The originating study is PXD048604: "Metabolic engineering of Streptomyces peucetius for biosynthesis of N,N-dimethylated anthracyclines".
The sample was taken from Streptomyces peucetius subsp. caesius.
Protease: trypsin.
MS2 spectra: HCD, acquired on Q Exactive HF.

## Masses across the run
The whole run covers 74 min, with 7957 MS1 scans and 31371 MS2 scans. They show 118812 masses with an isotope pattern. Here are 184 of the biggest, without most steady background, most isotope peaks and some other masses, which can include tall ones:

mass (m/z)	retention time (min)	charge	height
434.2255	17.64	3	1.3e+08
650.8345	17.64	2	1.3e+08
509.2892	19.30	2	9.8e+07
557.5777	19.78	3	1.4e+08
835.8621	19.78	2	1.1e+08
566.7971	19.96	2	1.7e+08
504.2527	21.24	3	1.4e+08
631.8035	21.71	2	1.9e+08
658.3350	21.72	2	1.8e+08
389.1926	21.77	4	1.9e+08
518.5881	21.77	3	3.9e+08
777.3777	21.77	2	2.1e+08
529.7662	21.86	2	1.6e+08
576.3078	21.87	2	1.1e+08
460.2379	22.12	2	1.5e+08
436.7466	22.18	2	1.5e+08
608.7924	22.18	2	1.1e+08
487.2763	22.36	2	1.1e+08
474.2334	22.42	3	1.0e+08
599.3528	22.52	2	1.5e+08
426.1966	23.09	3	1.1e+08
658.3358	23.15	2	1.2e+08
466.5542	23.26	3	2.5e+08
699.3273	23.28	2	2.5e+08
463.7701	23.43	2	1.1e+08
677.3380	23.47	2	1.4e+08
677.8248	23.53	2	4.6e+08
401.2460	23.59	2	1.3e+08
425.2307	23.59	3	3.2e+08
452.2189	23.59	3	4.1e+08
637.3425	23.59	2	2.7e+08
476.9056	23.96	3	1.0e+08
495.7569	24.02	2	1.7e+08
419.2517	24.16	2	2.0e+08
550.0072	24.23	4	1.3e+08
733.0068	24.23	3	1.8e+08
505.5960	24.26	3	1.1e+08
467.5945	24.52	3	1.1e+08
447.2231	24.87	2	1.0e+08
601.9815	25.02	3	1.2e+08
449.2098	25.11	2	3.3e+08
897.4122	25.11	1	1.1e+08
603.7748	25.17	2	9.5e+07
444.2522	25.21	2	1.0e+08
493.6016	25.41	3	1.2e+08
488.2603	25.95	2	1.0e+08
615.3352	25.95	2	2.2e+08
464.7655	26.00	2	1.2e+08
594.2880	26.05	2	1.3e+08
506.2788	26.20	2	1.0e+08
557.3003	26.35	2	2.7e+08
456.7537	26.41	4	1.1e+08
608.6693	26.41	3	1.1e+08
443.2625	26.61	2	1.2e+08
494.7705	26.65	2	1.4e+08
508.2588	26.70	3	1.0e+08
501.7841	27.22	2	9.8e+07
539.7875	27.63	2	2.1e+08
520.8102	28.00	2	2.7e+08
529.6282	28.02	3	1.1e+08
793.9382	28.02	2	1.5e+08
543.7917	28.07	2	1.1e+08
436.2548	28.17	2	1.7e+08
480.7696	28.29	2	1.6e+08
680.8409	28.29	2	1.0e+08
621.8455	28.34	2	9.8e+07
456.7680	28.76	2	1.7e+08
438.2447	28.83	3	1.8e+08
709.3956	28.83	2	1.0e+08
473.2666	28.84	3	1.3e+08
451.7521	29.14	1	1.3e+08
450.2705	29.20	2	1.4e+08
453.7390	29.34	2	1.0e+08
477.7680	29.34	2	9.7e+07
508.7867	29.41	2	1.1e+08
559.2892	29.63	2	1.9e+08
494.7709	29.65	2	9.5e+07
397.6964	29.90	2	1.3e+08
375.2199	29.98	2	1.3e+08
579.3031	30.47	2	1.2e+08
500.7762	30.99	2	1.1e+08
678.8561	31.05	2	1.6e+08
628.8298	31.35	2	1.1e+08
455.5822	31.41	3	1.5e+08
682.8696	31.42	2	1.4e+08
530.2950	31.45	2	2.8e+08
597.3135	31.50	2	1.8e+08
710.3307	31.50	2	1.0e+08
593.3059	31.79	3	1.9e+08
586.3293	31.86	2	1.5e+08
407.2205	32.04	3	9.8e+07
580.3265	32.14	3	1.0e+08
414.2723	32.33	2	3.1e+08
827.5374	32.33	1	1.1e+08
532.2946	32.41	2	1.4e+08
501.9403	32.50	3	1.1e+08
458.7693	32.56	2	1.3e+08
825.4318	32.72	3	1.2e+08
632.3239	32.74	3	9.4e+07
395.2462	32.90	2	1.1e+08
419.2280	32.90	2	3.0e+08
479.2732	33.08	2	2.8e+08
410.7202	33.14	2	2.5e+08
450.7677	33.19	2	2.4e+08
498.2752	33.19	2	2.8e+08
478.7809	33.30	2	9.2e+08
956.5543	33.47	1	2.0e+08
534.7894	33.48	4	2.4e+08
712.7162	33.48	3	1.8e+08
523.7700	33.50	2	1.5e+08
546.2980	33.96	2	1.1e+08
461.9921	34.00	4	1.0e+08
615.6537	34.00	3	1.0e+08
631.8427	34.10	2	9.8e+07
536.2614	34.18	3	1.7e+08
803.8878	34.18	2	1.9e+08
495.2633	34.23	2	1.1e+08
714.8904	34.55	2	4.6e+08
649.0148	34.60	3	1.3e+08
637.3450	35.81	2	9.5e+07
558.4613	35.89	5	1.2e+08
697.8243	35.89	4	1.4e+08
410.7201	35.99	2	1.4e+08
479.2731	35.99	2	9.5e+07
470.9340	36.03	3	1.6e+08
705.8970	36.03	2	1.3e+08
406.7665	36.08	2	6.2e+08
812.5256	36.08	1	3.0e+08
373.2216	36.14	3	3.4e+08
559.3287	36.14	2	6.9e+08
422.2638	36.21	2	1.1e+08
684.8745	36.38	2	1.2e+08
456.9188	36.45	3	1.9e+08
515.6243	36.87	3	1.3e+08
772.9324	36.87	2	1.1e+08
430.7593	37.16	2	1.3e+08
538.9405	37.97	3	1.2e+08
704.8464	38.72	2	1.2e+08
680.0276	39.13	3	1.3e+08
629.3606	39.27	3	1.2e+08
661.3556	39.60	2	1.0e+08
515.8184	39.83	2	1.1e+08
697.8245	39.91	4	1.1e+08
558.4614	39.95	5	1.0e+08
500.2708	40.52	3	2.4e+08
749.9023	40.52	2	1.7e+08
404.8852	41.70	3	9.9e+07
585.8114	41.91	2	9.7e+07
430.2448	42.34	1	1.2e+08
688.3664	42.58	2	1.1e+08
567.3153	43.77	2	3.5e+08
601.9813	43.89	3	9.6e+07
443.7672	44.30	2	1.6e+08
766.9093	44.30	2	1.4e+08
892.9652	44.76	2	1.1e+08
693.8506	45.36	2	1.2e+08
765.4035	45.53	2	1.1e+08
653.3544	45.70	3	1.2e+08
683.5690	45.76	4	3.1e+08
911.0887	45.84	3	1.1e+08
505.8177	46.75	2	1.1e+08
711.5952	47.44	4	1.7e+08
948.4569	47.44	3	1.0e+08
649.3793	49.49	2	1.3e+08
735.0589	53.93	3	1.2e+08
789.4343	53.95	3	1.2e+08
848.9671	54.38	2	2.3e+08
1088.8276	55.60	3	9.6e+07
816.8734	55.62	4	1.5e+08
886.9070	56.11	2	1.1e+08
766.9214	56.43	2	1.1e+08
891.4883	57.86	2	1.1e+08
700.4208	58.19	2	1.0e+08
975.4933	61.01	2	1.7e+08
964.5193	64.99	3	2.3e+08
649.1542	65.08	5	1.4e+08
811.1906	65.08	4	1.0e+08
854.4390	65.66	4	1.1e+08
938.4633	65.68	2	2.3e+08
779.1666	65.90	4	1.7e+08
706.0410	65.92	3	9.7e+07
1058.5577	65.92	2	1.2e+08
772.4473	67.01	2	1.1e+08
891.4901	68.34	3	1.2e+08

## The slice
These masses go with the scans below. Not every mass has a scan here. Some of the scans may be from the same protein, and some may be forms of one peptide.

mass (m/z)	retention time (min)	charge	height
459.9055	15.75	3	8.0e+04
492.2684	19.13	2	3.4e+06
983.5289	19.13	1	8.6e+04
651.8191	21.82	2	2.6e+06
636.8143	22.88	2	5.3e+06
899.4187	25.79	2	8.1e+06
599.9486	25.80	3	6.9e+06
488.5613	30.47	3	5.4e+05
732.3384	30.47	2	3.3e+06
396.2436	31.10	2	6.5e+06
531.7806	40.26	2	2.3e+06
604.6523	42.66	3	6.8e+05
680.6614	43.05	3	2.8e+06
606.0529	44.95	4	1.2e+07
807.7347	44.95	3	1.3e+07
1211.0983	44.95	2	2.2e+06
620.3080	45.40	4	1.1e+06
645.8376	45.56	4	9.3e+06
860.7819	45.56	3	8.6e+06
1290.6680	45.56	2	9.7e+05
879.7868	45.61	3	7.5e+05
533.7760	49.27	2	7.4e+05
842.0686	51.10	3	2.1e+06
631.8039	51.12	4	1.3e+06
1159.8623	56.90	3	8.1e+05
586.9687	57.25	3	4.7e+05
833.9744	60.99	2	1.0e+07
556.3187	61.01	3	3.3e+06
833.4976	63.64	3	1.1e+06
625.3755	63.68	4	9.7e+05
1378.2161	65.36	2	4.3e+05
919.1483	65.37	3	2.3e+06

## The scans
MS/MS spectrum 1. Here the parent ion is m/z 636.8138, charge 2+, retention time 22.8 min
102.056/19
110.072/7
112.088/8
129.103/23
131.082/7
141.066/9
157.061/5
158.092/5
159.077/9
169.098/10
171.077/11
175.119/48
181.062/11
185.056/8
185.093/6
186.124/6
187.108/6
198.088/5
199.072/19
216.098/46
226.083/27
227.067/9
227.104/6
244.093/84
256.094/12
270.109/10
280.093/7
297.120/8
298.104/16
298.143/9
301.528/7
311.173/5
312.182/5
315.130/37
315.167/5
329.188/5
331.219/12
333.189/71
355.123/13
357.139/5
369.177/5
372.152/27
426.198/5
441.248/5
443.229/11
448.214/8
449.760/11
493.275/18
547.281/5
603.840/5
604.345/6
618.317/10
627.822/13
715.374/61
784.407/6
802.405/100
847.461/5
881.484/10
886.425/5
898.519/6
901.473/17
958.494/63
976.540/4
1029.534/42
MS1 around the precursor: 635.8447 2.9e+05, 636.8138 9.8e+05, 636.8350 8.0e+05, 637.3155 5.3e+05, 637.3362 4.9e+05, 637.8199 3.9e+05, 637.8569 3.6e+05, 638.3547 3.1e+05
Annotated peaks:
mz,ion
102.056,immonium E
112.088,immonium R-NH3
131.082,internal GT-CO
141.066,internal GT-H2O
158.092,y1-NH3
159.077,internal GT
169.098,internal PA
175.119,y1
185.093,internal SP
187.108,internal VS
216.098,a2
226.083,b2-H2O
227.067,b2-NH3
244.093,b2
297.120,b3-H2O
298.104,b3-NH3
315.130,b3
315.167,internal AGVS
333.189,y3
355.123,b4-NH3
372.152,b4
448.214,y4
547.281,y5
618.317,y6
715.374,y7
802.405,y8
901.473,y9
958.494,y10
1029.534,y11
Peptide candidates:
* NEAGVSPAVDGTR (firm, 99%)

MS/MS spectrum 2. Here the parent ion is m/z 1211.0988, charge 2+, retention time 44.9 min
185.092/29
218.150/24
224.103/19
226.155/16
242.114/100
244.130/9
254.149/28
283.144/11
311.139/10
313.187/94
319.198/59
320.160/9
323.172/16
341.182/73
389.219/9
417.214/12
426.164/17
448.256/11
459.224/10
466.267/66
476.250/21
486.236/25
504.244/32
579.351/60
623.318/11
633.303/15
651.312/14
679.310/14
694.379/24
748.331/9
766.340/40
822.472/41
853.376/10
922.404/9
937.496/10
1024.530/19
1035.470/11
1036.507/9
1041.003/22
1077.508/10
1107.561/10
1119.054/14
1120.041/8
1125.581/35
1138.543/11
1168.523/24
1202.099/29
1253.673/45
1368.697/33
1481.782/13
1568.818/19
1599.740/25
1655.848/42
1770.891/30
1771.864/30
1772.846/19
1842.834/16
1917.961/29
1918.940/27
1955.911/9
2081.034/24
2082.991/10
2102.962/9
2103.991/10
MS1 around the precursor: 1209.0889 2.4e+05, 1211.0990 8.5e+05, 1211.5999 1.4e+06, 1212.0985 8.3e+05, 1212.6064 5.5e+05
Annotated peaks:
mz,ion
185.092,b2
218.150,y2
224.103,b3-H2O
242.114,b3
244.130,internal DK
254.149,internal PGV
283.144,internal YF-CO
311.139,internal YF
313.187,a4
319.198,y3
320.160,internal GVY
323.172,b4-H2O
341.182,b4
417.214,internal PGVY
426.164,internal YFD
448.256,y4-H2O
466.267,y4
476.250,a5
486.236,b5-H2O
504.244,b5
579.351,y5
623.318,a6
633.303,b6-H2O
651.312,b6
679.310,internal PGVYFD
694.379,y6
748.331,b7-H2O
766.340,b7
822.472,y7
853.376,b8
922.404,b9-H2O
937.496,y8
1024.530,y9
1035.470,b10-H2O
1041.003,y18++
1107.561,y10-H2O
1119.054,y20++
1125.581,y10
1168.523,b11
1202.099,precursor-H2O++
1253.673,y11
1368.697,y12
1481.782,y13
1568.818,y14
1655.848,y15
1770.891,y16
1842.834,b17
1917.961,y17
1955.911,b18
2081.034,y18
Peptide candidates:
* SPGVYFDSSIDKTSDKDIFTAK (firm, 99%)

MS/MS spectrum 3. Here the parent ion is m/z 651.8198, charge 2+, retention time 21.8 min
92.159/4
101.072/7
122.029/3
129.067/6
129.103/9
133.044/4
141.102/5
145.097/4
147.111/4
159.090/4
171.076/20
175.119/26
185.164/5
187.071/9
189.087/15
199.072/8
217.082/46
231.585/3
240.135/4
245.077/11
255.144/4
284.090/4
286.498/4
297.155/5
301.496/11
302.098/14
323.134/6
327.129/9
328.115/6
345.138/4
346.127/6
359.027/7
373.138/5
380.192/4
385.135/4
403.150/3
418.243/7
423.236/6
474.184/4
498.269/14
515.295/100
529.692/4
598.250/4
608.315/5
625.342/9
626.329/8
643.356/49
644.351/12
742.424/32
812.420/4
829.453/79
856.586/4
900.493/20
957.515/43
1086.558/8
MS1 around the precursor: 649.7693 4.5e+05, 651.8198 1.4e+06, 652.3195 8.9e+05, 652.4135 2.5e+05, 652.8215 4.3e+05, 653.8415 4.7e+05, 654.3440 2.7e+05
Annotated peaks:
mz,ion
101.072,immonium Q
129.067,internal GA
175.119,y1
187.071,internal EG
189.087,a2
199.072,b2-H2O
217.082,b2
245.077,internal DE
284.090,internal DEG-H2O
302.098,internal DEG
328.115,b3-H2O
346.127,b3
373.138,internal DEGA
385.135,b4-H2O
403.150,b4
418.243,y4
474.184,b5
498.269,y5-NH3
515.295,y5
625.342,y6-H2O
626.329,y6-NH3
643.356,y6
742.424,y7
812.420,y8-NH3
829.453,y8
900.493,y9
957.515,y10
1086.558,y11
Peptide candidates:
* TDEGASVQPGSVR (firm, 99%)

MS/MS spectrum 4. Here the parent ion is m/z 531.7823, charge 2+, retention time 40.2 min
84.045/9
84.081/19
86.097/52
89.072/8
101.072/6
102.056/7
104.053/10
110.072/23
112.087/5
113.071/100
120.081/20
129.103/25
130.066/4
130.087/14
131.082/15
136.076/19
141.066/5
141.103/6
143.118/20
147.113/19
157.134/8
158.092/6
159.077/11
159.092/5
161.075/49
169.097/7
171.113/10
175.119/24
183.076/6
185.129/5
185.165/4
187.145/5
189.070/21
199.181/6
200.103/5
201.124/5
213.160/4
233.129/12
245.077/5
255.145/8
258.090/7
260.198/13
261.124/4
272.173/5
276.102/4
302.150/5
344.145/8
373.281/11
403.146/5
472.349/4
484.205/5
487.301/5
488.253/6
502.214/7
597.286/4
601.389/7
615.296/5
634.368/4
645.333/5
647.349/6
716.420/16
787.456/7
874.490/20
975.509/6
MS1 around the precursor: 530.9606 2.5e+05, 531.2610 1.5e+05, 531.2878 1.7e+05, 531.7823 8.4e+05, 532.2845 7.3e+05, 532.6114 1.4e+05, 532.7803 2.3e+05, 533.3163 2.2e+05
Annotated peaks:
mz,ion
84.045,immonium E-H2O
84.081,immonium K-NH3
86.097,immonium L/I
102.056,immonium E
104.053,immonium M
129.103,y1-H2O
130.087,y1-NH3
147.113,y1
161.075,a2
189.070,b2
258.090,b3-H2O
260.198,y2
276.102,b3
344.145,internal DEV
373.281,y3
403.146,internal SADE
472.349,y4
601.389,y5
716.420,y6
787.456,y7
874.490,y8
Peptide candidates:
* GMSADEVLLK (firm, 99%)

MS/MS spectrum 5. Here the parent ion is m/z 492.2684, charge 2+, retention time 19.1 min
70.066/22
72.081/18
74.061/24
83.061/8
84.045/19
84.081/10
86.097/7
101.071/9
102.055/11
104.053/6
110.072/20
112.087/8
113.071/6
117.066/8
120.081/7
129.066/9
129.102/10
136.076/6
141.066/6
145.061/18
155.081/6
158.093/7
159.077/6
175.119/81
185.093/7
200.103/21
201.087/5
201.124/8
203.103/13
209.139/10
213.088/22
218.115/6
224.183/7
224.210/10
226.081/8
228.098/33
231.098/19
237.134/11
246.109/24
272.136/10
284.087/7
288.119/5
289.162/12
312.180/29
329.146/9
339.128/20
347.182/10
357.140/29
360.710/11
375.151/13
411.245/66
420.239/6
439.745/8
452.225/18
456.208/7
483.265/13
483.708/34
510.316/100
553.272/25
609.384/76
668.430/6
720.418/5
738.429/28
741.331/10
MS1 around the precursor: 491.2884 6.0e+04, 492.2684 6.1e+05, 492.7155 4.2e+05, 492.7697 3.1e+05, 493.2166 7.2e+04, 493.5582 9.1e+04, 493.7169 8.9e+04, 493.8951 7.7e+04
Annotated peaks:
mz,ion
72.081,immonium V
74.061,immonium T
84.045,immonium E-H2O
102.055,immonium E
110.072,immonium H
112.087,immonium R-NH3
117.066,a2
141.066,internal GT-H2O
145.061,b2
158.093,y1-NH3
159.077,internal GT
175.119,y1
203.103,internal TE-CO
209.139,internal VH-CO
213.088,internal TE-H2O
218.115,a3
228.098,b3-H2O
231.098,internal TE
237.134,internal VH
246.109,b3
288.119,internal GTE
312.180,y2
357.140,b4-H2O
360.710,y6-H2O++
375.151,b4
411.245,y3
420.239,y7++
439.745,y8-H2O++
456.208,b5-H2O
483.265,precursor-H2O++
510.316,y4
609.384,y5
720.418,y6-H2O
738.429,y6
Peptide candidates:
* SGTEVVVHR (firm, 99%)

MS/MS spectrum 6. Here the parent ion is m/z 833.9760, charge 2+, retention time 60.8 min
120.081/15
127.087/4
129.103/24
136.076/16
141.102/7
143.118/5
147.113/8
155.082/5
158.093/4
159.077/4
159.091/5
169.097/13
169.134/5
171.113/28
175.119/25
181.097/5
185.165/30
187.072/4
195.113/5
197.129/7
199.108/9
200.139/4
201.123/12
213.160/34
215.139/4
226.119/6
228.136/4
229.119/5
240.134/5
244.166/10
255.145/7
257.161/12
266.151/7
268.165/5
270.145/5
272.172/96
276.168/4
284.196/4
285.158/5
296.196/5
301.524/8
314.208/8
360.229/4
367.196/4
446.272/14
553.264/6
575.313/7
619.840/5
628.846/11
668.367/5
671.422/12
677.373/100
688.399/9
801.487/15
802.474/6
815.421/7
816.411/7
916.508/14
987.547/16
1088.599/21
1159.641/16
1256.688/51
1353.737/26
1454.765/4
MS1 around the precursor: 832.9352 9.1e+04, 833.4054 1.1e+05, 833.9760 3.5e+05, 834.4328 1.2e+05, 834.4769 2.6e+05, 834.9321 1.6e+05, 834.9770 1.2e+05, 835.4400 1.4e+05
Annotated peaks:
mz,ion
141.102,internal PA-CO
143.118,internal GI-CO
158.093,y1-NH3
159.077,internal AD-CO
169.097,internal PA
171.113,internal GI
175.119,y1
181.097,internal TP-H2O
185.165,a2
187.072,internal AD
195.113,internal PP
197.129,internal IT-H2O
199.108,internal TP
201.123,internal VT
213.160,b2
215.139,internal IT
229.119,internal DL
266.151,internal PPA
270.145,internal PAT
276.168,y2
296.196,b3-H2O
314.208,b3
367.196,internal TPPA
446.272,y4
553.264,internal PPATAD
575.313,y5
619.840,y12-H2O++
628.846,y12++
668.367,y13-H2O++
677.373,y13++
688.399,y6
801.487,y7
916.508,y8
987.547,y9
1088.599,y10
1159.641,y11
1256.688,y12
1353.737,y13
Peptide candidates:
* LVTPPATADLLEGITR (firm, 99%)

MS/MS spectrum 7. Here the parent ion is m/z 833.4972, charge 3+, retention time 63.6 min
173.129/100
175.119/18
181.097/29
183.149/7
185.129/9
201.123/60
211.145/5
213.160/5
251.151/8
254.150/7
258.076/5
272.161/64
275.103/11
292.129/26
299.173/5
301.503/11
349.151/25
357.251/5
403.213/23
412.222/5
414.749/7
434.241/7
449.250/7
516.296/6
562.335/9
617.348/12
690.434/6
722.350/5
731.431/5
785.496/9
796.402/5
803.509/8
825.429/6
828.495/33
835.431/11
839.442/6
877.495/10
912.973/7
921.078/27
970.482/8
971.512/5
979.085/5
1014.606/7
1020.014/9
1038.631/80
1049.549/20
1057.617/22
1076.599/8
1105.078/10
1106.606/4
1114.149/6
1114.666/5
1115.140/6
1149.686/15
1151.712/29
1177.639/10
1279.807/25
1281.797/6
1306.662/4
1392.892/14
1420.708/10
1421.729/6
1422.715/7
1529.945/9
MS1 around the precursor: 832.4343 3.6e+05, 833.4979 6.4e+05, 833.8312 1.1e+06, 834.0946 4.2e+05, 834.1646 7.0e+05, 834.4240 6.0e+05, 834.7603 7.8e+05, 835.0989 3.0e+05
Annotated peaks:
mz,ion
173.129,a2
175.119,y1
183.149,internal LP-CO
185.129,internal AL
201.123,b2
211.145,internal LP
251.151,internal LH
254.150,b3-H2O
272.161,b3
414.749,y8++
449.250,internal PTLH
562.335,internal PTLHL
690.434,internal PTLHLK
731.431,y7
828.495,y8
921.078,y17++
1038.631,y10
1057.617,y20++
1114.149,y21++
1149.686,y22++
1151.712,y11
1279.807,y12
1392.892,y13
1529.945,y14
Peptide candidates:
* TVALSADPTLHLKLPLPTATLGLR (firm, 99%)
Probable second peptide in the scan: YQGIVDFSGINEKGDFITLPMR (3+, m/z 834.09): b2 292.129, b3 349.151, y3 403.213, y4 516.296, y5 617.348, y7 877.495, y9 1049.549, y10 1177.639

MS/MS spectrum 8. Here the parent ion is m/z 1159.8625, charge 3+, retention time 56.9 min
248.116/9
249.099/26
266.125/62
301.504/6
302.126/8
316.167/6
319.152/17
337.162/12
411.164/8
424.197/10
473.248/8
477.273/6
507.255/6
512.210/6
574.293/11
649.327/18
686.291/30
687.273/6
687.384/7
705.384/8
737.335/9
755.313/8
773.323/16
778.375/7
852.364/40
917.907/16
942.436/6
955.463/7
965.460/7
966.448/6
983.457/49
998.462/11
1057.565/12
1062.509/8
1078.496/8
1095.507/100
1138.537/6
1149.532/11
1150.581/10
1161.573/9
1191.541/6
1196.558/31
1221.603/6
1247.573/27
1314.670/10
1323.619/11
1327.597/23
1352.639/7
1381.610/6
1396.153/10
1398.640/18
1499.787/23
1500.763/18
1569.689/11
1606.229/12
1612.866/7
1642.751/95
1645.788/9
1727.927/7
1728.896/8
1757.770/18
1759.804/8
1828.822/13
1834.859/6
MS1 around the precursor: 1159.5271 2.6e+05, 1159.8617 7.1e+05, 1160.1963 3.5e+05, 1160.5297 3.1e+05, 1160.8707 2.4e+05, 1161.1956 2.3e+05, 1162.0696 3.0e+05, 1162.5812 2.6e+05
Annotated peaks:
mz,ion
248.116,b2-H2O
249.099,b2-NH3
266.125,b2
316.167,y7-H2O++
319.152,b3-H2O
337.162,b3
411.164,internal SHAD
424.197,b4
507.255,y5
649.327,y7
686.291,b6
755.313,b7-H2O
773.323,b7
778.375,y8
852.364,b8-H2O
917.907,b17++
955.463,a9
965.460,b9-H2O
966.448,b18++
983.457,b9
998.462,y10
1062.509,b10-H2O
1078.496,y11-NH3
1095.507,y11
1191.541,b22++
1196.558,y12
1247.573,y24++
1323.619,b12
1327.597,y13
1352.639,y26++
1381.610,y14-NH3
1396.153,y27++
1398.640,y14
1606.229,y31++
1642.751,y16
1757.770,y17
1828.822,y18
Peptide candidates:
* HQASFDSPLPGWTSHADPFAMTPGYEAASGSTR as its M+1 isotope (firm, 99%)

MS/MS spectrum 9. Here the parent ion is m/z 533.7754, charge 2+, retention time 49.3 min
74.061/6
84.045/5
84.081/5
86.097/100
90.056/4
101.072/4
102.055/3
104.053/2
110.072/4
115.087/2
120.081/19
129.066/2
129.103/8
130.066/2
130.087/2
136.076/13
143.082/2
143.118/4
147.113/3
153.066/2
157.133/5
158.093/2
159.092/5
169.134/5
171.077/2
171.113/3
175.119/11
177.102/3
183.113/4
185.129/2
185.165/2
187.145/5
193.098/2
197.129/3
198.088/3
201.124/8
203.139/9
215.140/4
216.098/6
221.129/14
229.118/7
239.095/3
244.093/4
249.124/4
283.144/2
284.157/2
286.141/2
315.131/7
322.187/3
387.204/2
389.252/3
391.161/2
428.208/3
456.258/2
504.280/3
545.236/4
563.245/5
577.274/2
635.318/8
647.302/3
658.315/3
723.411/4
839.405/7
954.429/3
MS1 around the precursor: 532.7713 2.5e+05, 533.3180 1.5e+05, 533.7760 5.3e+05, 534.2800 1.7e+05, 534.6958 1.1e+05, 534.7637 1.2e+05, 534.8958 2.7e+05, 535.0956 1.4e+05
Annotated peaks:
mz,ion
74.061,a1
84.045,immonium Q-NH3
86.097,immonium L/I
90.056,y1
101.072,immonium Q
120.081,immonium F
183.113,internal LS-H2O
185.129,y2-H2O
187.145,internal TL-CO
197.129,internal TL-H2O
201.124,internal LS
203.139,y2
215.140,internal TL
216.098,internal N[Deamidated]Q-CO
221.129,a2
244.093,internal N[Deamidated]Q
249.124,b2
315.131,internal N[Deamidated]QA
391.161,internal FN[Deamidated]Q
545.236,b5-H2O
563.245,b5
658.315,b6-H2O
Peptide candidates:
* TFN[Deamidated]QALSTLA (speculative, 35%)
* TFNQ[Deamidated]ALSTLA (speculative, 5%)
* other (tentative, 60%)
Localization is not certain.

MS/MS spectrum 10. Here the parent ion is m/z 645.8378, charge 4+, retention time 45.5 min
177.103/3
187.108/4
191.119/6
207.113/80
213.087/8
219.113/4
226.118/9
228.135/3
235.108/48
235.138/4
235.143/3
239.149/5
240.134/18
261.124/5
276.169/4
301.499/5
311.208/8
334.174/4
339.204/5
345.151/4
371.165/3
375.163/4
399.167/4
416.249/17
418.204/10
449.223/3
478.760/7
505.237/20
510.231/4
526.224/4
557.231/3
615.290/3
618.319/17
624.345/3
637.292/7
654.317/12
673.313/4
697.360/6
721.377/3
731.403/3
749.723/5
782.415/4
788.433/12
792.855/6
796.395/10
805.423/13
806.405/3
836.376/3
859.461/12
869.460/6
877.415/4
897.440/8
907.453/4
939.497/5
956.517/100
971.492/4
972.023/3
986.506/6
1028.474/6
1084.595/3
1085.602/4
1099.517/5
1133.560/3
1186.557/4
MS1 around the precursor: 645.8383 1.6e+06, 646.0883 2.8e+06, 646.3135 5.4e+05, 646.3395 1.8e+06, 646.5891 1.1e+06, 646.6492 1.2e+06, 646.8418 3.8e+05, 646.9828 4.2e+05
Annotated peaks:
mz,ion
187.108,internal VS
191.119,internal AF-CO
207.113,a2
213.087,internal PD
219.113,internal AF
226.118,internal PAG
235.108,b2
276.169,internal FK
334.174,b3
339.204,internal PAGI
418.204,y4
478.760,y10++
505.237,y5
618.319,y6
731.403,y7
749.723,y22+++
788.433,y8
805.423,y16++
859.461,y9
869.460,y17++
939.497,y10-NH3
956.517,y10
971.492,b9
1084.595,y11
1085.602,y11 iso1
Peptide candidates:
* AYVSAFGFKGPDQQKPAGILSGGER (firm, 99%)
Probable second peptide in the scan: ALPAPDWSAMTGDAHPATK (3+, m/z 646.31): y4 416.249, y6 624.345, y8 796.395, y9 897.440, y10 1028.474, y11 1099.517

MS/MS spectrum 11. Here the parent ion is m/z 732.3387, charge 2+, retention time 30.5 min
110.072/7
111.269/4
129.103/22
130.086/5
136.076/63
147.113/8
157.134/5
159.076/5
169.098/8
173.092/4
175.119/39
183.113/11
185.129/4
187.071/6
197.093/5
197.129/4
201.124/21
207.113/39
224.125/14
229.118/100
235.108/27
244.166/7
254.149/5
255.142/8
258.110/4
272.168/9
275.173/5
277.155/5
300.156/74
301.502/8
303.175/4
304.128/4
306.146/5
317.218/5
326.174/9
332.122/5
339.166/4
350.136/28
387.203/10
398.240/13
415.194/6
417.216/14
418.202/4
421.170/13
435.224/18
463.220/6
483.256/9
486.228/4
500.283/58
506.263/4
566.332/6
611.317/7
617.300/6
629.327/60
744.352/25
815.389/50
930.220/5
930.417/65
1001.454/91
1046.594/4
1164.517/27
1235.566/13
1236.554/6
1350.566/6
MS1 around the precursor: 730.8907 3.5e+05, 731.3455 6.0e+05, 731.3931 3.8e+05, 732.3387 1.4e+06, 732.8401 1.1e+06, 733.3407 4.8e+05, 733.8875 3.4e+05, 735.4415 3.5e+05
Annotated peaks:
mz,ion
136.076,immonium Y
159.076,internal DA-CO
175.119,y1
187.071,internal DA
197.129,internal PV
201.124,a2
207.113,internal AY-CO
229.118,b2
235.108,internal AY
258.110,internal ADA
300.156,b3
306.146,internal AYA
350.136,internal DAY
421.170,internal DAYA
435.224,a4
463.220,b4
483.256,y4-NH3
500.283,y4
611.317,y5-H2O
629.327,y5
744.352,y6
815.389,y7
930.417,y8
1001.454,y9
1164.517,y10
Peptide candidates:
* LDAYADADEPVER (firm, 99%)

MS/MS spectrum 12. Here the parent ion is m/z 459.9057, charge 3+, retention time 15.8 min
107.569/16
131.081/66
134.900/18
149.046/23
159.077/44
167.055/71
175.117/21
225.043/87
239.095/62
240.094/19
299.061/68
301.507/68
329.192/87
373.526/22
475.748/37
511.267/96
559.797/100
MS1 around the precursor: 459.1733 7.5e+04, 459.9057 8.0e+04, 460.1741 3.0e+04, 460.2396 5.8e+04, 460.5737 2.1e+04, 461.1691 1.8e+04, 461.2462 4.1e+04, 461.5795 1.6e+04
Annotated peaks:
mz,ion
131.081,a2
159.077,b2
175.117,y1
329.192,y3
475.748,y9++
511.267,y10++
559.797,y11++
Peptide candidates:
* SATPAAAAHRDGPR (good, 90%)

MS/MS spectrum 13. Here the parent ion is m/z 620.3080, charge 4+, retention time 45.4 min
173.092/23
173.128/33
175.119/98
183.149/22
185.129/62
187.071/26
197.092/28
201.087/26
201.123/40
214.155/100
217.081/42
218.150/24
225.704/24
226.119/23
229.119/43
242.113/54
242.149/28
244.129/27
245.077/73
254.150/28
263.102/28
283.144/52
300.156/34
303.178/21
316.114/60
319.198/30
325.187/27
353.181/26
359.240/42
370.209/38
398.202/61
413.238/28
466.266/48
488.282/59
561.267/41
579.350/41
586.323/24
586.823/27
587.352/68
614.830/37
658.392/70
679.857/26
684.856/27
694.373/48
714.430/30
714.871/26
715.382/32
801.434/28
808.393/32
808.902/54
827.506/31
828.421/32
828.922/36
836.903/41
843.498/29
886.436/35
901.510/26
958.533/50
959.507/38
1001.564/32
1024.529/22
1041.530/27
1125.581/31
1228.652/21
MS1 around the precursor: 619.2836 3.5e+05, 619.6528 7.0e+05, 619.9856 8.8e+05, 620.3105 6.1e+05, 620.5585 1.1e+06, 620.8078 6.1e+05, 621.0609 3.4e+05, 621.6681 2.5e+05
Against scan 2, the neutral mass is about 57.02 Da heavier. The peaks in common include scan 2's y2, y3, y4, y5, y6, y9 and y10. Shifted by that mass: that scan's b2 to 242.113, b4 to 398.202, b5 to 561.267.
Annotated peaks:
mz,ion
201.123,y2-NH3
218.150,y2
242.113,b2
254.150,internal PGV
319.198,y3
370.209,a4
398.202,b4
466.266,y4
561.267,b5
579.350,y5
684.856,y12++
694.373,y6
828.421,y15++
828.922,y15++ iso1
1024.529,y9
1125.581,y10
Peptide candidates:
* [Carbamidomethyl]-SPGVYFDSSIDKTSDKDIFTAK (fair, 65%)
* other (speculative, 35%)

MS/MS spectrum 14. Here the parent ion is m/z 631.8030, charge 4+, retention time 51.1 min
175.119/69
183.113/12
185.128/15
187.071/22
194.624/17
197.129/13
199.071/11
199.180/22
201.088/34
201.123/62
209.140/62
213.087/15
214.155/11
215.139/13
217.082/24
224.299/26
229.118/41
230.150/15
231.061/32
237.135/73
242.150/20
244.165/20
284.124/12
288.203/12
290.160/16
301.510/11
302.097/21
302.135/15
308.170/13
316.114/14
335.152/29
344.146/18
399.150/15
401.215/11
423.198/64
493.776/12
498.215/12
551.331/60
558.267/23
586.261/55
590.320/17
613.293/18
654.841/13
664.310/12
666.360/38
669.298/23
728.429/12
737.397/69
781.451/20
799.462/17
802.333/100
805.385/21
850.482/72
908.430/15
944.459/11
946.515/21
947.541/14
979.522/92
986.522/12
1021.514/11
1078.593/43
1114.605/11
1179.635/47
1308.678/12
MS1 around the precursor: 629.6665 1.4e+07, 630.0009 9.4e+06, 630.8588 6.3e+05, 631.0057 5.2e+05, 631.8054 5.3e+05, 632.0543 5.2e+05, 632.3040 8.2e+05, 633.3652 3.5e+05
Annotated peaks:
mz,ion
175.119,y1
183.113,internal TV-H2O
185.128,internal LA
187.071,internal AD
199.071,internal TD-H2O
201.088,internal AE
201.123,internal TV
209.140,a2
217.082,internal TD
229.118,internal DL
230.150,internal TK
231.061,internal DD
237.135,b2
284.124,internal AET-H2O
290.160,b3-H2O
302.097,internal DDA
302.135,internal AET
308.170,b3
316.114,internal DAE
335.152,b6-H2O++
344.146,internal DLD
423.198,b4
551.331,y4
558.267,a5
586.261,b5
590.320,y10++
613.293,y16+++
654.841,y11++
666.360,y5
669.298,b6-H2O
737.397,y6
802.333,b7
805.385,y14++
850.482,y7
979.522,y8
1078.593,y9
1179.635,y10
1308.678,y11
Peptide candidates:
* HVADYTDLDDAETVELADFTKR (firm, 99%)

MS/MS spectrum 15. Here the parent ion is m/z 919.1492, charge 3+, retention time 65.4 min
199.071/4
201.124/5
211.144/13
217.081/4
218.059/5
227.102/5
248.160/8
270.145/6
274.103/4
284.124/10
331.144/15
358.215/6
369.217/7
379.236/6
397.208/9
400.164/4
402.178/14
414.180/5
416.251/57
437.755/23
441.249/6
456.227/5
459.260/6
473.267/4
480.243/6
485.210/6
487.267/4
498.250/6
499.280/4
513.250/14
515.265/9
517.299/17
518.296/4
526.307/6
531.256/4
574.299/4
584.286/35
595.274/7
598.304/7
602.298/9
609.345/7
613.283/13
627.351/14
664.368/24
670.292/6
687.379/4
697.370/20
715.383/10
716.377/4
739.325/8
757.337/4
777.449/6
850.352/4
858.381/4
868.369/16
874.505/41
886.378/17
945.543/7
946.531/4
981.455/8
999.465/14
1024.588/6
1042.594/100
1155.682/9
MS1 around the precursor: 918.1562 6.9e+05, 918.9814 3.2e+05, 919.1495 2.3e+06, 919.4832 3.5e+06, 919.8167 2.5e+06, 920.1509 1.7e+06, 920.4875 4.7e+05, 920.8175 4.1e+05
Annotated peaks:
mz,ion
199.071,internal TD-H2O
201.124,b2
211.144,internal LP
217.081,internal TD
218.059,internal C[Carbamidomethyl]G
227.102,internal PE
248.160,y2
270.145,internal TPA
274.103,internal TDG
284.124,internal PEG
331.144,internal C[Carbamidomethyl]GL
358.215,internal PIF
379.236,internal LPAP
397.208,internal LPEG
400.164,b4-H2O
402.178,internal C[Carbamidomethyl]GLA
416.251,y4
437.755,y8++
459.260,internal PIFT
513.250,b5-H2O
517.299,y5
526.307,internal PAPIF
531.256,b5
574.299,a6
584.286,b6-H2O
602.298,b6
613.283,internal PEGLTD
627.351,internal PAPIFT
664.368,y6
697.370,b7-H2O
715.383,b7
777.449,y7
874.505,y8
945.543,y9
1024.588,y10-H2O
1042.594,y10
1155.682,y11
Peptide candidates:
* TVC[Carbamidomethyl]GLALPEGLTDGSELPAPIFTPATK (firm, 99%)

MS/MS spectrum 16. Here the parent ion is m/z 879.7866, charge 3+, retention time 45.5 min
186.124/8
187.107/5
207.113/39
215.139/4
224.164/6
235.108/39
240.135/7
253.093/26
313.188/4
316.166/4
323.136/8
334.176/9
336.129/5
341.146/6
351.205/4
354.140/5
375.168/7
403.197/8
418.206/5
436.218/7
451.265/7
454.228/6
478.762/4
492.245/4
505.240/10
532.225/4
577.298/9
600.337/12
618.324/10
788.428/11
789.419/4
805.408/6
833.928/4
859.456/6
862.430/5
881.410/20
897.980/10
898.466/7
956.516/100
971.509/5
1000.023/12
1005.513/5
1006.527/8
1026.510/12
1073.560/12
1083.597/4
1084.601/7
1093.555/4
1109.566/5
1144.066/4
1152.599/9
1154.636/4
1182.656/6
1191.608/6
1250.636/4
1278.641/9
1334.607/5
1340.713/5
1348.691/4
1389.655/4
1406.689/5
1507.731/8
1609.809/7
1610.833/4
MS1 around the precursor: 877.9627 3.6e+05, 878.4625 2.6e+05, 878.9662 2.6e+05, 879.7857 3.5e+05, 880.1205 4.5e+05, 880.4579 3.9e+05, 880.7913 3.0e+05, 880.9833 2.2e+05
Against scan 10, the neutral mass is about 57.02 Da heavier. The peaks in common include that scan's y5, y6, y8, y9, y10, y10++, y11 and y16++. Moved by the same mass, divided by the ion's charge: scan 10's y17++ to 897.980.
Annotated peaks:
mz,ion
187.107,internal VS
207.113,a2
235.108,b2
316.166,b3-H2O
334.176,b3
341.146,internal PDQ
403.197,b4-H2O
418.206,y4
478.762,y10++
492.245,b5
505.240,y5
618.324,y6
788.428,y8
805.408,y16++
859.456,y9
897.980,y17++
956.516,y10
971.509,y18++
1000.023,y19++
1073.560,y20++
1084.601,y11
1144.066,y22-NH3++
1152.599,y22++
1340.713,y13
1609.809,y16
Peptide candidates:
* AYVSAFGFK[Carbamidomethyl]GPDQQKPAGILSGGER (fair, 65%)
* AYVSAFGFKGPD[Carbamidomethyl]QQKPAGILSGGER (speculative, 5%)
* other (speculative, 30%)
Localization is not certain.

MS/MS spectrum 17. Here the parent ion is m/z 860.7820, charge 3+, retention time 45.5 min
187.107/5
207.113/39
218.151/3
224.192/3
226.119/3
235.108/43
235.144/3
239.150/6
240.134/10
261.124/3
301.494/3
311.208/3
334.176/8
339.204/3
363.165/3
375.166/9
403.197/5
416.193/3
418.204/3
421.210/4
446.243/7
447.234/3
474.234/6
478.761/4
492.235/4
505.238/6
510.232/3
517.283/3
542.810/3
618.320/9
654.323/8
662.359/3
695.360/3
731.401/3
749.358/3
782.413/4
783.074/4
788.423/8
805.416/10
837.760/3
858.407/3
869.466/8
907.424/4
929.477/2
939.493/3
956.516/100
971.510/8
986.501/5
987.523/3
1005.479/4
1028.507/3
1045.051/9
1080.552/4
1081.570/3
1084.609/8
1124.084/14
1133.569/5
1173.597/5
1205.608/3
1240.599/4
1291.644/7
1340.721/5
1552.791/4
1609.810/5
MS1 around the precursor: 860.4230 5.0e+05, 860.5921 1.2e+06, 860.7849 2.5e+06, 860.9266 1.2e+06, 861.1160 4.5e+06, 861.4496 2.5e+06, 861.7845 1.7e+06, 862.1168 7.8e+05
The same neutral mass as scan 10, at another charge and at about the same time. Recurring here: scan 10's y6, y7, y8, y10, y10++, y11, y16++ and y17++.
Annotated peaks:
mz,ion
187.107,internal VS
207.113,a2
226.119,internal PAG
235.108,b2
334.176,b3
339.204,internal PAGI
363.165,internal SAFG
403.197,b4-H2O
418.204,y4
421.210,b4
474.234,b5-H2O
478.761,y10++
505.238,y5
542.810,y11++
618.320,y6
662.359,y13-NH3++
731.401,y7
788.423,y8
805.416,y16++
869.466,y17++
939.493,y10-NH3
956.516,y10
971.510,b9
1028.507,b10
1045.051,y20++
1080.552,y21++
1084.609,y11
1124.084,y22++
1173.597,y23++
1240.599,b12
1340.721,y13
1552.791,y15
1609.810,y16
Peptide candidates:
* AYVSAFGFKGPDQQKPAGILSGGER (firm, 99%)

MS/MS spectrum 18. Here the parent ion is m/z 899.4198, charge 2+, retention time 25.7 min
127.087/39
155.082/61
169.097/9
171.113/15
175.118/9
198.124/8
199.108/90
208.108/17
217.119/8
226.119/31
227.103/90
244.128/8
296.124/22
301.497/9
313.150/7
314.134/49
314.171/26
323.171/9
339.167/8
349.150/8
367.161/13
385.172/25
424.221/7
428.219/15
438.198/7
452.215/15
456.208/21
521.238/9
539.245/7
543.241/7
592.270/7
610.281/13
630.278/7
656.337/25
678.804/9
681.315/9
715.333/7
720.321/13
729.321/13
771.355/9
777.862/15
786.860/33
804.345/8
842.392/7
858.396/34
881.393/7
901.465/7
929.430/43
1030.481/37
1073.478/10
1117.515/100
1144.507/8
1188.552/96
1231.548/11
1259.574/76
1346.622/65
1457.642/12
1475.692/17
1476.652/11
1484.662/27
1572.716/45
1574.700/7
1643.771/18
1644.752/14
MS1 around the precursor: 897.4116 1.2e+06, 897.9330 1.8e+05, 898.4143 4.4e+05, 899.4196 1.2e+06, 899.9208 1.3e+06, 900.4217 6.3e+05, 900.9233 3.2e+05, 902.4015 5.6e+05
Annotated peaks:
mz,ion
127.087,a2
155.082,b2
169.097,internal PA
198.124,a3
199.108,y2-H2O
208.108,b3-H2O
217.119,y2
226.119,b3
227.103,internal PE
296.124,internal PES-H2O
314.134,internal PES
314.171,y3
323.171,b4
385.172,internal APES
424.221,a5
452.215,b5
456.208,internal PESAA
521.238,b6-H2O
539.245,b6
543.241,internal PESAAS
592.270,b7-H2O
610.281,b7
656.337,y6
681.315,b8
729.321,y15-H2O++
777.862,y16-H2O++
786.860,y16++
858.396,y8
929.430,y9
1030.481,y10
1117.515,y11
1188.552,y12
1259.574,y13
1346.622,y14
1457.642,y15-H2O
1484.662,b16
1572.716,y16
Peptide candidates:
* GPAPESAASTASDRGEPTP (firm, 99%)

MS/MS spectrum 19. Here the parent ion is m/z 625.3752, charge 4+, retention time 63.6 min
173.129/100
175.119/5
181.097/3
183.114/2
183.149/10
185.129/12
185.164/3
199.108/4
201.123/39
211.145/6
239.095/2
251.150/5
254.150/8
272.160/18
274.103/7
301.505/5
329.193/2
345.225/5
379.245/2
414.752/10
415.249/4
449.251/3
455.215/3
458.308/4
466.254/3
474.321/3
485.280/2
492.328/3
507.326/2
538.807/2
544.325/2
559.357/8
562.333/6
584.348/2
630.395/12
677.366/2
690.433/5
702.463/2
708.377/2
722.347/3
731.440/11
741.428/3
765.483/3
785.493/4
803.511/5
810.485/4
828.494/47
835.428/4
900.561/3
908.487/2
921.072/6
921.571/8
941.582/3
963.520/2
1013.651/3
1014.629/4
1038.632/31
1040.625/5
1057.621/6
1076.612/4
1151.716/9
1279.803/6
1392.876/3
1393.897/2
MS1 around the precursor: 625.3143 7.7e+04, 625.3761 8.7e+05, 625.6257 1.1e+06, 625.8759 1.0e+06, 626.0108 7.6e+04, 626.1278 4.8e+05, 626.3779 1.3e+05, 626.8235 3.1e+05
Same neutral mass as scan 7, in a different charge state and at about the same time. Shared peaks include that scan's y7, y8, y8++, y10, y11, y12, y17++ and y20++.
Annotated peaks:
mz,ion
173.129,a2
175.119,y1
181.097,internal PT-H2O
183.114,b2-H2O
183.149,internal LP-CO
185.129,internal AL
199.108,internal PT
201.123,b2
211.145,internal LP
251.150,internal LH
254.150,b3-H2O
272.160,b3
274.103,internal SAD
345.225,y3
379.245,internal HLK
414.752,y8++
449.251,internal PTLH
458.308,y4
492.328,internal LHLK
559.357,y5
562.333,internal PTLHL
630.395,y6
690.433,internal PTLHLK
731.440,y7
765.483,y14++
810.485,y8-H2O
828.494,y8
921.072,y17++
921.571,y17++ iso1
941.582,y9
1038.632,y10
1057.621,y20++
1151.716,y11
1279.803,y12
Peptide candidates:
* TVALSADPTLHLKLPLPTATLGLR (firm, 99%)

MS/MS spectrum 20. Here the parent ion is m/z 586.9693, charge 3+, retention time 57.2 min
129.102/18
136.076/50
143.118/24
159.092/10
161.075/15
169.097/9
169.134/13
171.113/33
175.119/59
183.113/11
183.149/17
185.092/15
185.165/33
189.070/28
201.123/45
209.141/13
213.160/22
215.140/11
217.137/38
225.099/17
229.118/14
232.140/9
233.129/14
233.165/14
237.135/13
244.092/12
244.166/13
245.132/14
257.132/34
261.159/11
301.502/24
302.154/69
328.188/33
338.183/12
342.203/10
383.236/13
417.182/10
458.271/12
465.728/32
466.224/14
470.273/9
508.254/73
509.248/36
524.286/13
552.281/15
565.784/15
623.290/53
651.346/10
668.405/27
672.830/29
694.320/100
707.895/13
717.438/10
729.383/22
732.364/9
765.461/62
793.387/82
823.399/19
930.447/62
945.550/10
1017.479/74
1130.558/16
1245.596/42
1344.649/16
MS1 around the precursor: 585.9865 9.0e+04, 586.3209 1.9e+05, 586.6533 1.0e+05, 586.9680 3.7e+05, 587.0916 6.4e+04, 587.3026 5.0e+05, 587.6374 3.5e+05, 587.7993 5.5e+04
Annotated peaks:
mz,ion
143.118,a2
161.075,internal GM-CO
171.113,b2
175.119,y1
183.113,internal LS-H2O
185.165,internal LV-CO
189.070,internal GM
201.123,internal LS
209.141,internal HV-CO
213.160,internal LV
217.137,internal ML-CO
225.099,internal SH
229.118,internal DL
237.135,internal HV
245.132,internal ML
302.154,b3
328.188,internal LVD
338.183,internal LSH
465.728,y8++
508.254,y4
509.248,y9++
524.286,b10-H2O++
565.784,y10++
623.290,y5
672.830,y12++
694.320,y6
729.383,y13++
793.387,y7
823.399,y15++
930.447,y8
1017.479,y9
1130.558,y10
1245.596,y11
1344.649,y12
Peptide candidates:
* IGMLVDLSHVADTTMR (firm, 99%)

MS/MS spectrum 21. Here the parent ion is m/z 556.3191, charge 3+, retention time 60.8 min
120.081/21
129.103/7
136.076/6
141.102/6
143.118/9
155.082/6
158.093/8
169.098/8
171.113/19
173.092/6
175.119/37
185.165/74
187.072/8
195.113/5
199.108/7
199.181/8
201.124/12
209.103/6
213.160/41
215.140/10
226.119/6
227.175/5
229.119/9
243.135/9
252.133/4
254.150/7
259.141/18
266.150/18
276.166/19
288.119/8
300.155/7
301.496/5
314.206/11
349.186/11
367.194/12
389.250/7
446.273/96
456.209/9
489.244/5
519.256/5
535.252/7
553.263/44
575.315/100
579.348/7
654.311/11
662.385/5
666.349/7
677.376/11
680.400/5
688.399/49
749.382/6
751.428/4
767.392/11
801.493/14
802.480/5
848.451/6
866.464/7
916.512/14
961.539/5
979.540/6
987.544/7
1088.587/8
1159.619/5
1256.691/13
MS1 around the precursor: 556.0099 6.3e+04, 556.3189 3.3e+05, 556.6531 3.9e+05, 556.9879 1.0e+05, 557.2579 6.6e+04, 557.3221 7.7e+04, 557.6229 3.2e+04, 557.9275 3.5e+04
The same neutral mass as scan 6, in a different charge state and at about the same time. Recurring here: scan 6's y6, y7, y8, y9, y10, y11, y12 and y13++.
Annotated peaks:
mz,ion
141.102,internal PA-CO
143.118,internal GI-CO
155.082,internal AT-H2O
158.093,y1-NH3
169.098,internal PA
171.113,internal GI
173.092,internal AT
175.119,y1
185.165,a2
187.072,internal AD
195.113,internal PP
199.108,internal TP
199.181,internal LL-CO
201.124,internal VT
213.160,b2
215.140,internal IT
227.175,internal LL
229.119,internal DL
243.135,internal LE
259.141,y2-NH3
266.150,internal PPA
276.166,y2
288.119,internal TAD
300.155,internal ADL
314.206,b3
389.250,y3
446.273,y4
456.209,internal PATAD
553.263,internal PPATAD
575.315,y5
579.348,b6
662.385,b7-H2O
677.376,y13++
680.400,b7
688.399,y6
751.428,b8
801.493,y7
848.451,b9-H2O
866.464,b9
916.512,y8
961.539,b10-H2O
979.540,b10
987.544,y9
1088.587,y10
1159.619,y11
1256.691,y12
Peptide candidates:
* LVTPPATADLLEGITR (firm, 99%)

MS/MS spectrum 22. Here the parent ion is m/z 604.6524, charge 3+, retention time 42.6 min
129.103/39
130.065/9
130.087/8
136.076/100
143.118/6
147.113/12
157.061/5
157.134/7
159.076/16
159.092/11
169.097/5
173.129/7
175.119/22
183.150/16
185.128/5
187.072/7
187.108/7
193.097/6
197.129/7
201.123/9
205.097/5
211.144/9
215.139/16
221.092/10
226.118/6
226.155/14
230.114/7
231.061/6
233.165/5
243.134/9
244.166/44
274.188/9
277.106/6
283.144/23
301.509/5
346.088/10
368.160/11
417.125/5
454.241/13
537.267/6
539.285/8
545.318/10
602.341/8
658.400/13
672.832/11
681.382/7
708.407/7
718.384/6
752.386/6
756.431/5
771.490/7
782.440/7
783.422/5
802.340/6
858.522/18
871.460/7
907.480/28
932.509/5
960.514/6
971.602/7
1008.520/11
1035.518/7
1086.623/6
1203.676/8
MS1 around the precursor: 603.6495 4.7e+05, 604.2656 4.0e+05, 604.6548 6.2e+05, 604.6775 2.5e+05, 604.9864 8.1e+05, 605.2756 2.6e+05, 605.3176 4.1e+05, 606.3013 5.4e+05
Annotated peaks:
mz,ion
159.076,b2
175.119,y1
672.832,y12++
871.460,y8
Peptide candidates:
* TGVPILMDNPKEVGADR (good, 90%)
Source protein: Type III pantothenate kinase (coaX, A0ABY6I9E4)

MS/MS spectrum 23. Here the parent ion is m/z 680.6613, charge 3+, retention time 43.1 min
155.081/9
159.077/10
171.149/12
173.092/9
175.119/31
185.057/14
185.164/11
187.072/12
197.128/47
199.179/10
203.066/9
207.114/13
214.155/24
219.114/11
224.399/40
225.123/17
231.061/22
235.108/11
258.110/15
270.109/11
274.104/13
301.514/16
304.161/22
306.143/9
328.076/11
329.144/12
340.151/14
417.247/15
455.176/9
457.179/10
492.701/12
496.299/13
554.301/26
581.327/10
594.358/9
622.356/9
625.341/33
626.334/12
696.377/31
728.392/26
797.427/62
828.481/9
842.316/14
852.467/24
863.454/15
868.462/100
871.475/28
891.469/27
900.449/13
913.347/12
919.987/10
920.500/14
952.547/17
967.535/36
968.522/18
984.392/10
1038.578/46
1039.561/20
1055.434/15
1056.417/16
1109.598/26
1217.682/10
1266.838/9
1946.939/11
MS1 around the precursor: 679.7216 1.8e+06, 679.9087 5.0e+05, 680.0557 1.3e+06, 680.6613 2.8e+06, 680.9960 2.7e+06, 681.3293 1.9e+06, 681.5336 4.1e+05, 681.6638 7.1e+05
Annotated peaks:
mz,ion
155.081,internal AT-H2O
159.077,internal SA
173.092,internal AT
175.119,y1
185.057,internal DS-H2O
187.072,internal AD
203.066,internal DS
214.155,a2
225.123,b2-NH3
231.061,internal DD
258.110,internal ADA
274.104,internal DSA
304.161,y2
329.144,internal ADAA
340.151,b3-NH3
417.247,y3
455.176,b4-NH3
554.301,y4
625.341,y5
696.377,y6
797.427,y7
842.316,b8-H2O
868.462,y8
913.347,b9-H2O
967.535,y9
984.392,b10-H2O
1038.578,y10
1055.434,b11-H2O
1056.417,b11-NH3
1109.598,y11
Peptide candidates:
* QLDDDSADAAAVATAAHLER (firm, 99%)

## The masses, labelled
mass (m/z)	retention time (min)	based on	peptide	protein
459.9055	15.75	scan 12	SATPAAAAHRDGPR	-
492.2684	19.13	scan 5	SGTEVVVHR	-
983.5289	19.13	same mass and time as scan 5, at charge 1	SGTEVVVHR	-
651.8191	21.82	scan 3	TDEGASVQPGSVR	-
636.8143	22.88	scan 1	NEAGVSPAVDGTR	-
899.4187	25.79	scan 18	GPAPESAASTASDRGEPTP	-
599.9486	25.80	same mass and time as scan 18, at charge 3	GPAPESAASTASDRGEPTP	-
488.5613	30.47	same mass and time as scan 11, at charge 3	LDAYADADEPVER	-
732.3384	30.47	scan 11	LDAYADADEPVER	-
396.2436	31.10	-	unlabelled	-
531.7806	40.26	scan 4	GMSADEVLLK	-
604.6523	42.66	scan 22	TGVPILMDNPKEVGADR	coaX
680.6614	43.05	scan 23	QLDDDSADAAAVATAAHLER	-
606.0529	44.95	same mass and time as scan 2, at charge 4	SPGVYFDSSIDKTSDKDIFTAK	-
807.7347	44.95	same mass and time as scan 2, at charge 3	SPGVYFDSSIDKTSDKDIFTAK	-
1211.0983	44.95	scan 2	SPGVYFDSSIDKTSDKDIFTAK	-
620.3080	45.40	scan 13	[Carbamidomethyl]-SPGVYFDSSIDKTSDKDIFTAK (uncertain)	-
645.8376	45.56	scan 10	AYVSAFGFKGPDQQKPAGILSGGER	-
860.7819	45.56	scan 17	AYVSAFGFKGPDQQKPAGILSGGER	-
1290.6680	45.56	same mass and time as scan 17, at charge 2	AYVSAFGFKGPDQQKPAGILSGGER	-
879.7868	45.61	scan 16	AYVSAFGFK[Carbamidomethyl]GPDQQKPAGILSGGER (uncertain)	-
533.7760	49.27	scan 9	TFN[Deamidated]QALSTLA (only a guess)	-
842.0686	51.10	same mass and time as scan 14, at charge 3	HVADYTDLDDAETVELADFTKR	-
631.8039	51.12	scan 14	HVADYTDLDDAETVELADFTKR	-
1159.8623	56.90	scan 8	HQASFDSPLPGWTSHADPFAMTPGYEAASGSTR as its M+1 isotope	-
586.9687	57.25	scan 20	IGMLVDLSHVADTTMR	-
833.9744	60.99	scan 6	LVTPPATADLLEGITR	-
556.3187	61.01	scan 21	LVTPPATADLLEGITR	-
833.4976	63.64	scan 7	TVALSADPTLHLKLPLPTATLGLR	-
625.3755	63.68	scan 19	TVALSADPTLHLKLPLPTATLGLR	-
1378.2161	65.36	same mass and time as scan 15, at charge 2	TVC[Carbamidomethyl]GLALPEGLTDGSELPAPIFTPATK	-
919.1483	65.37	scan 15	TVC[Carbamidomethyl]GLALPEGLTDGSELPAPIFTPATK	-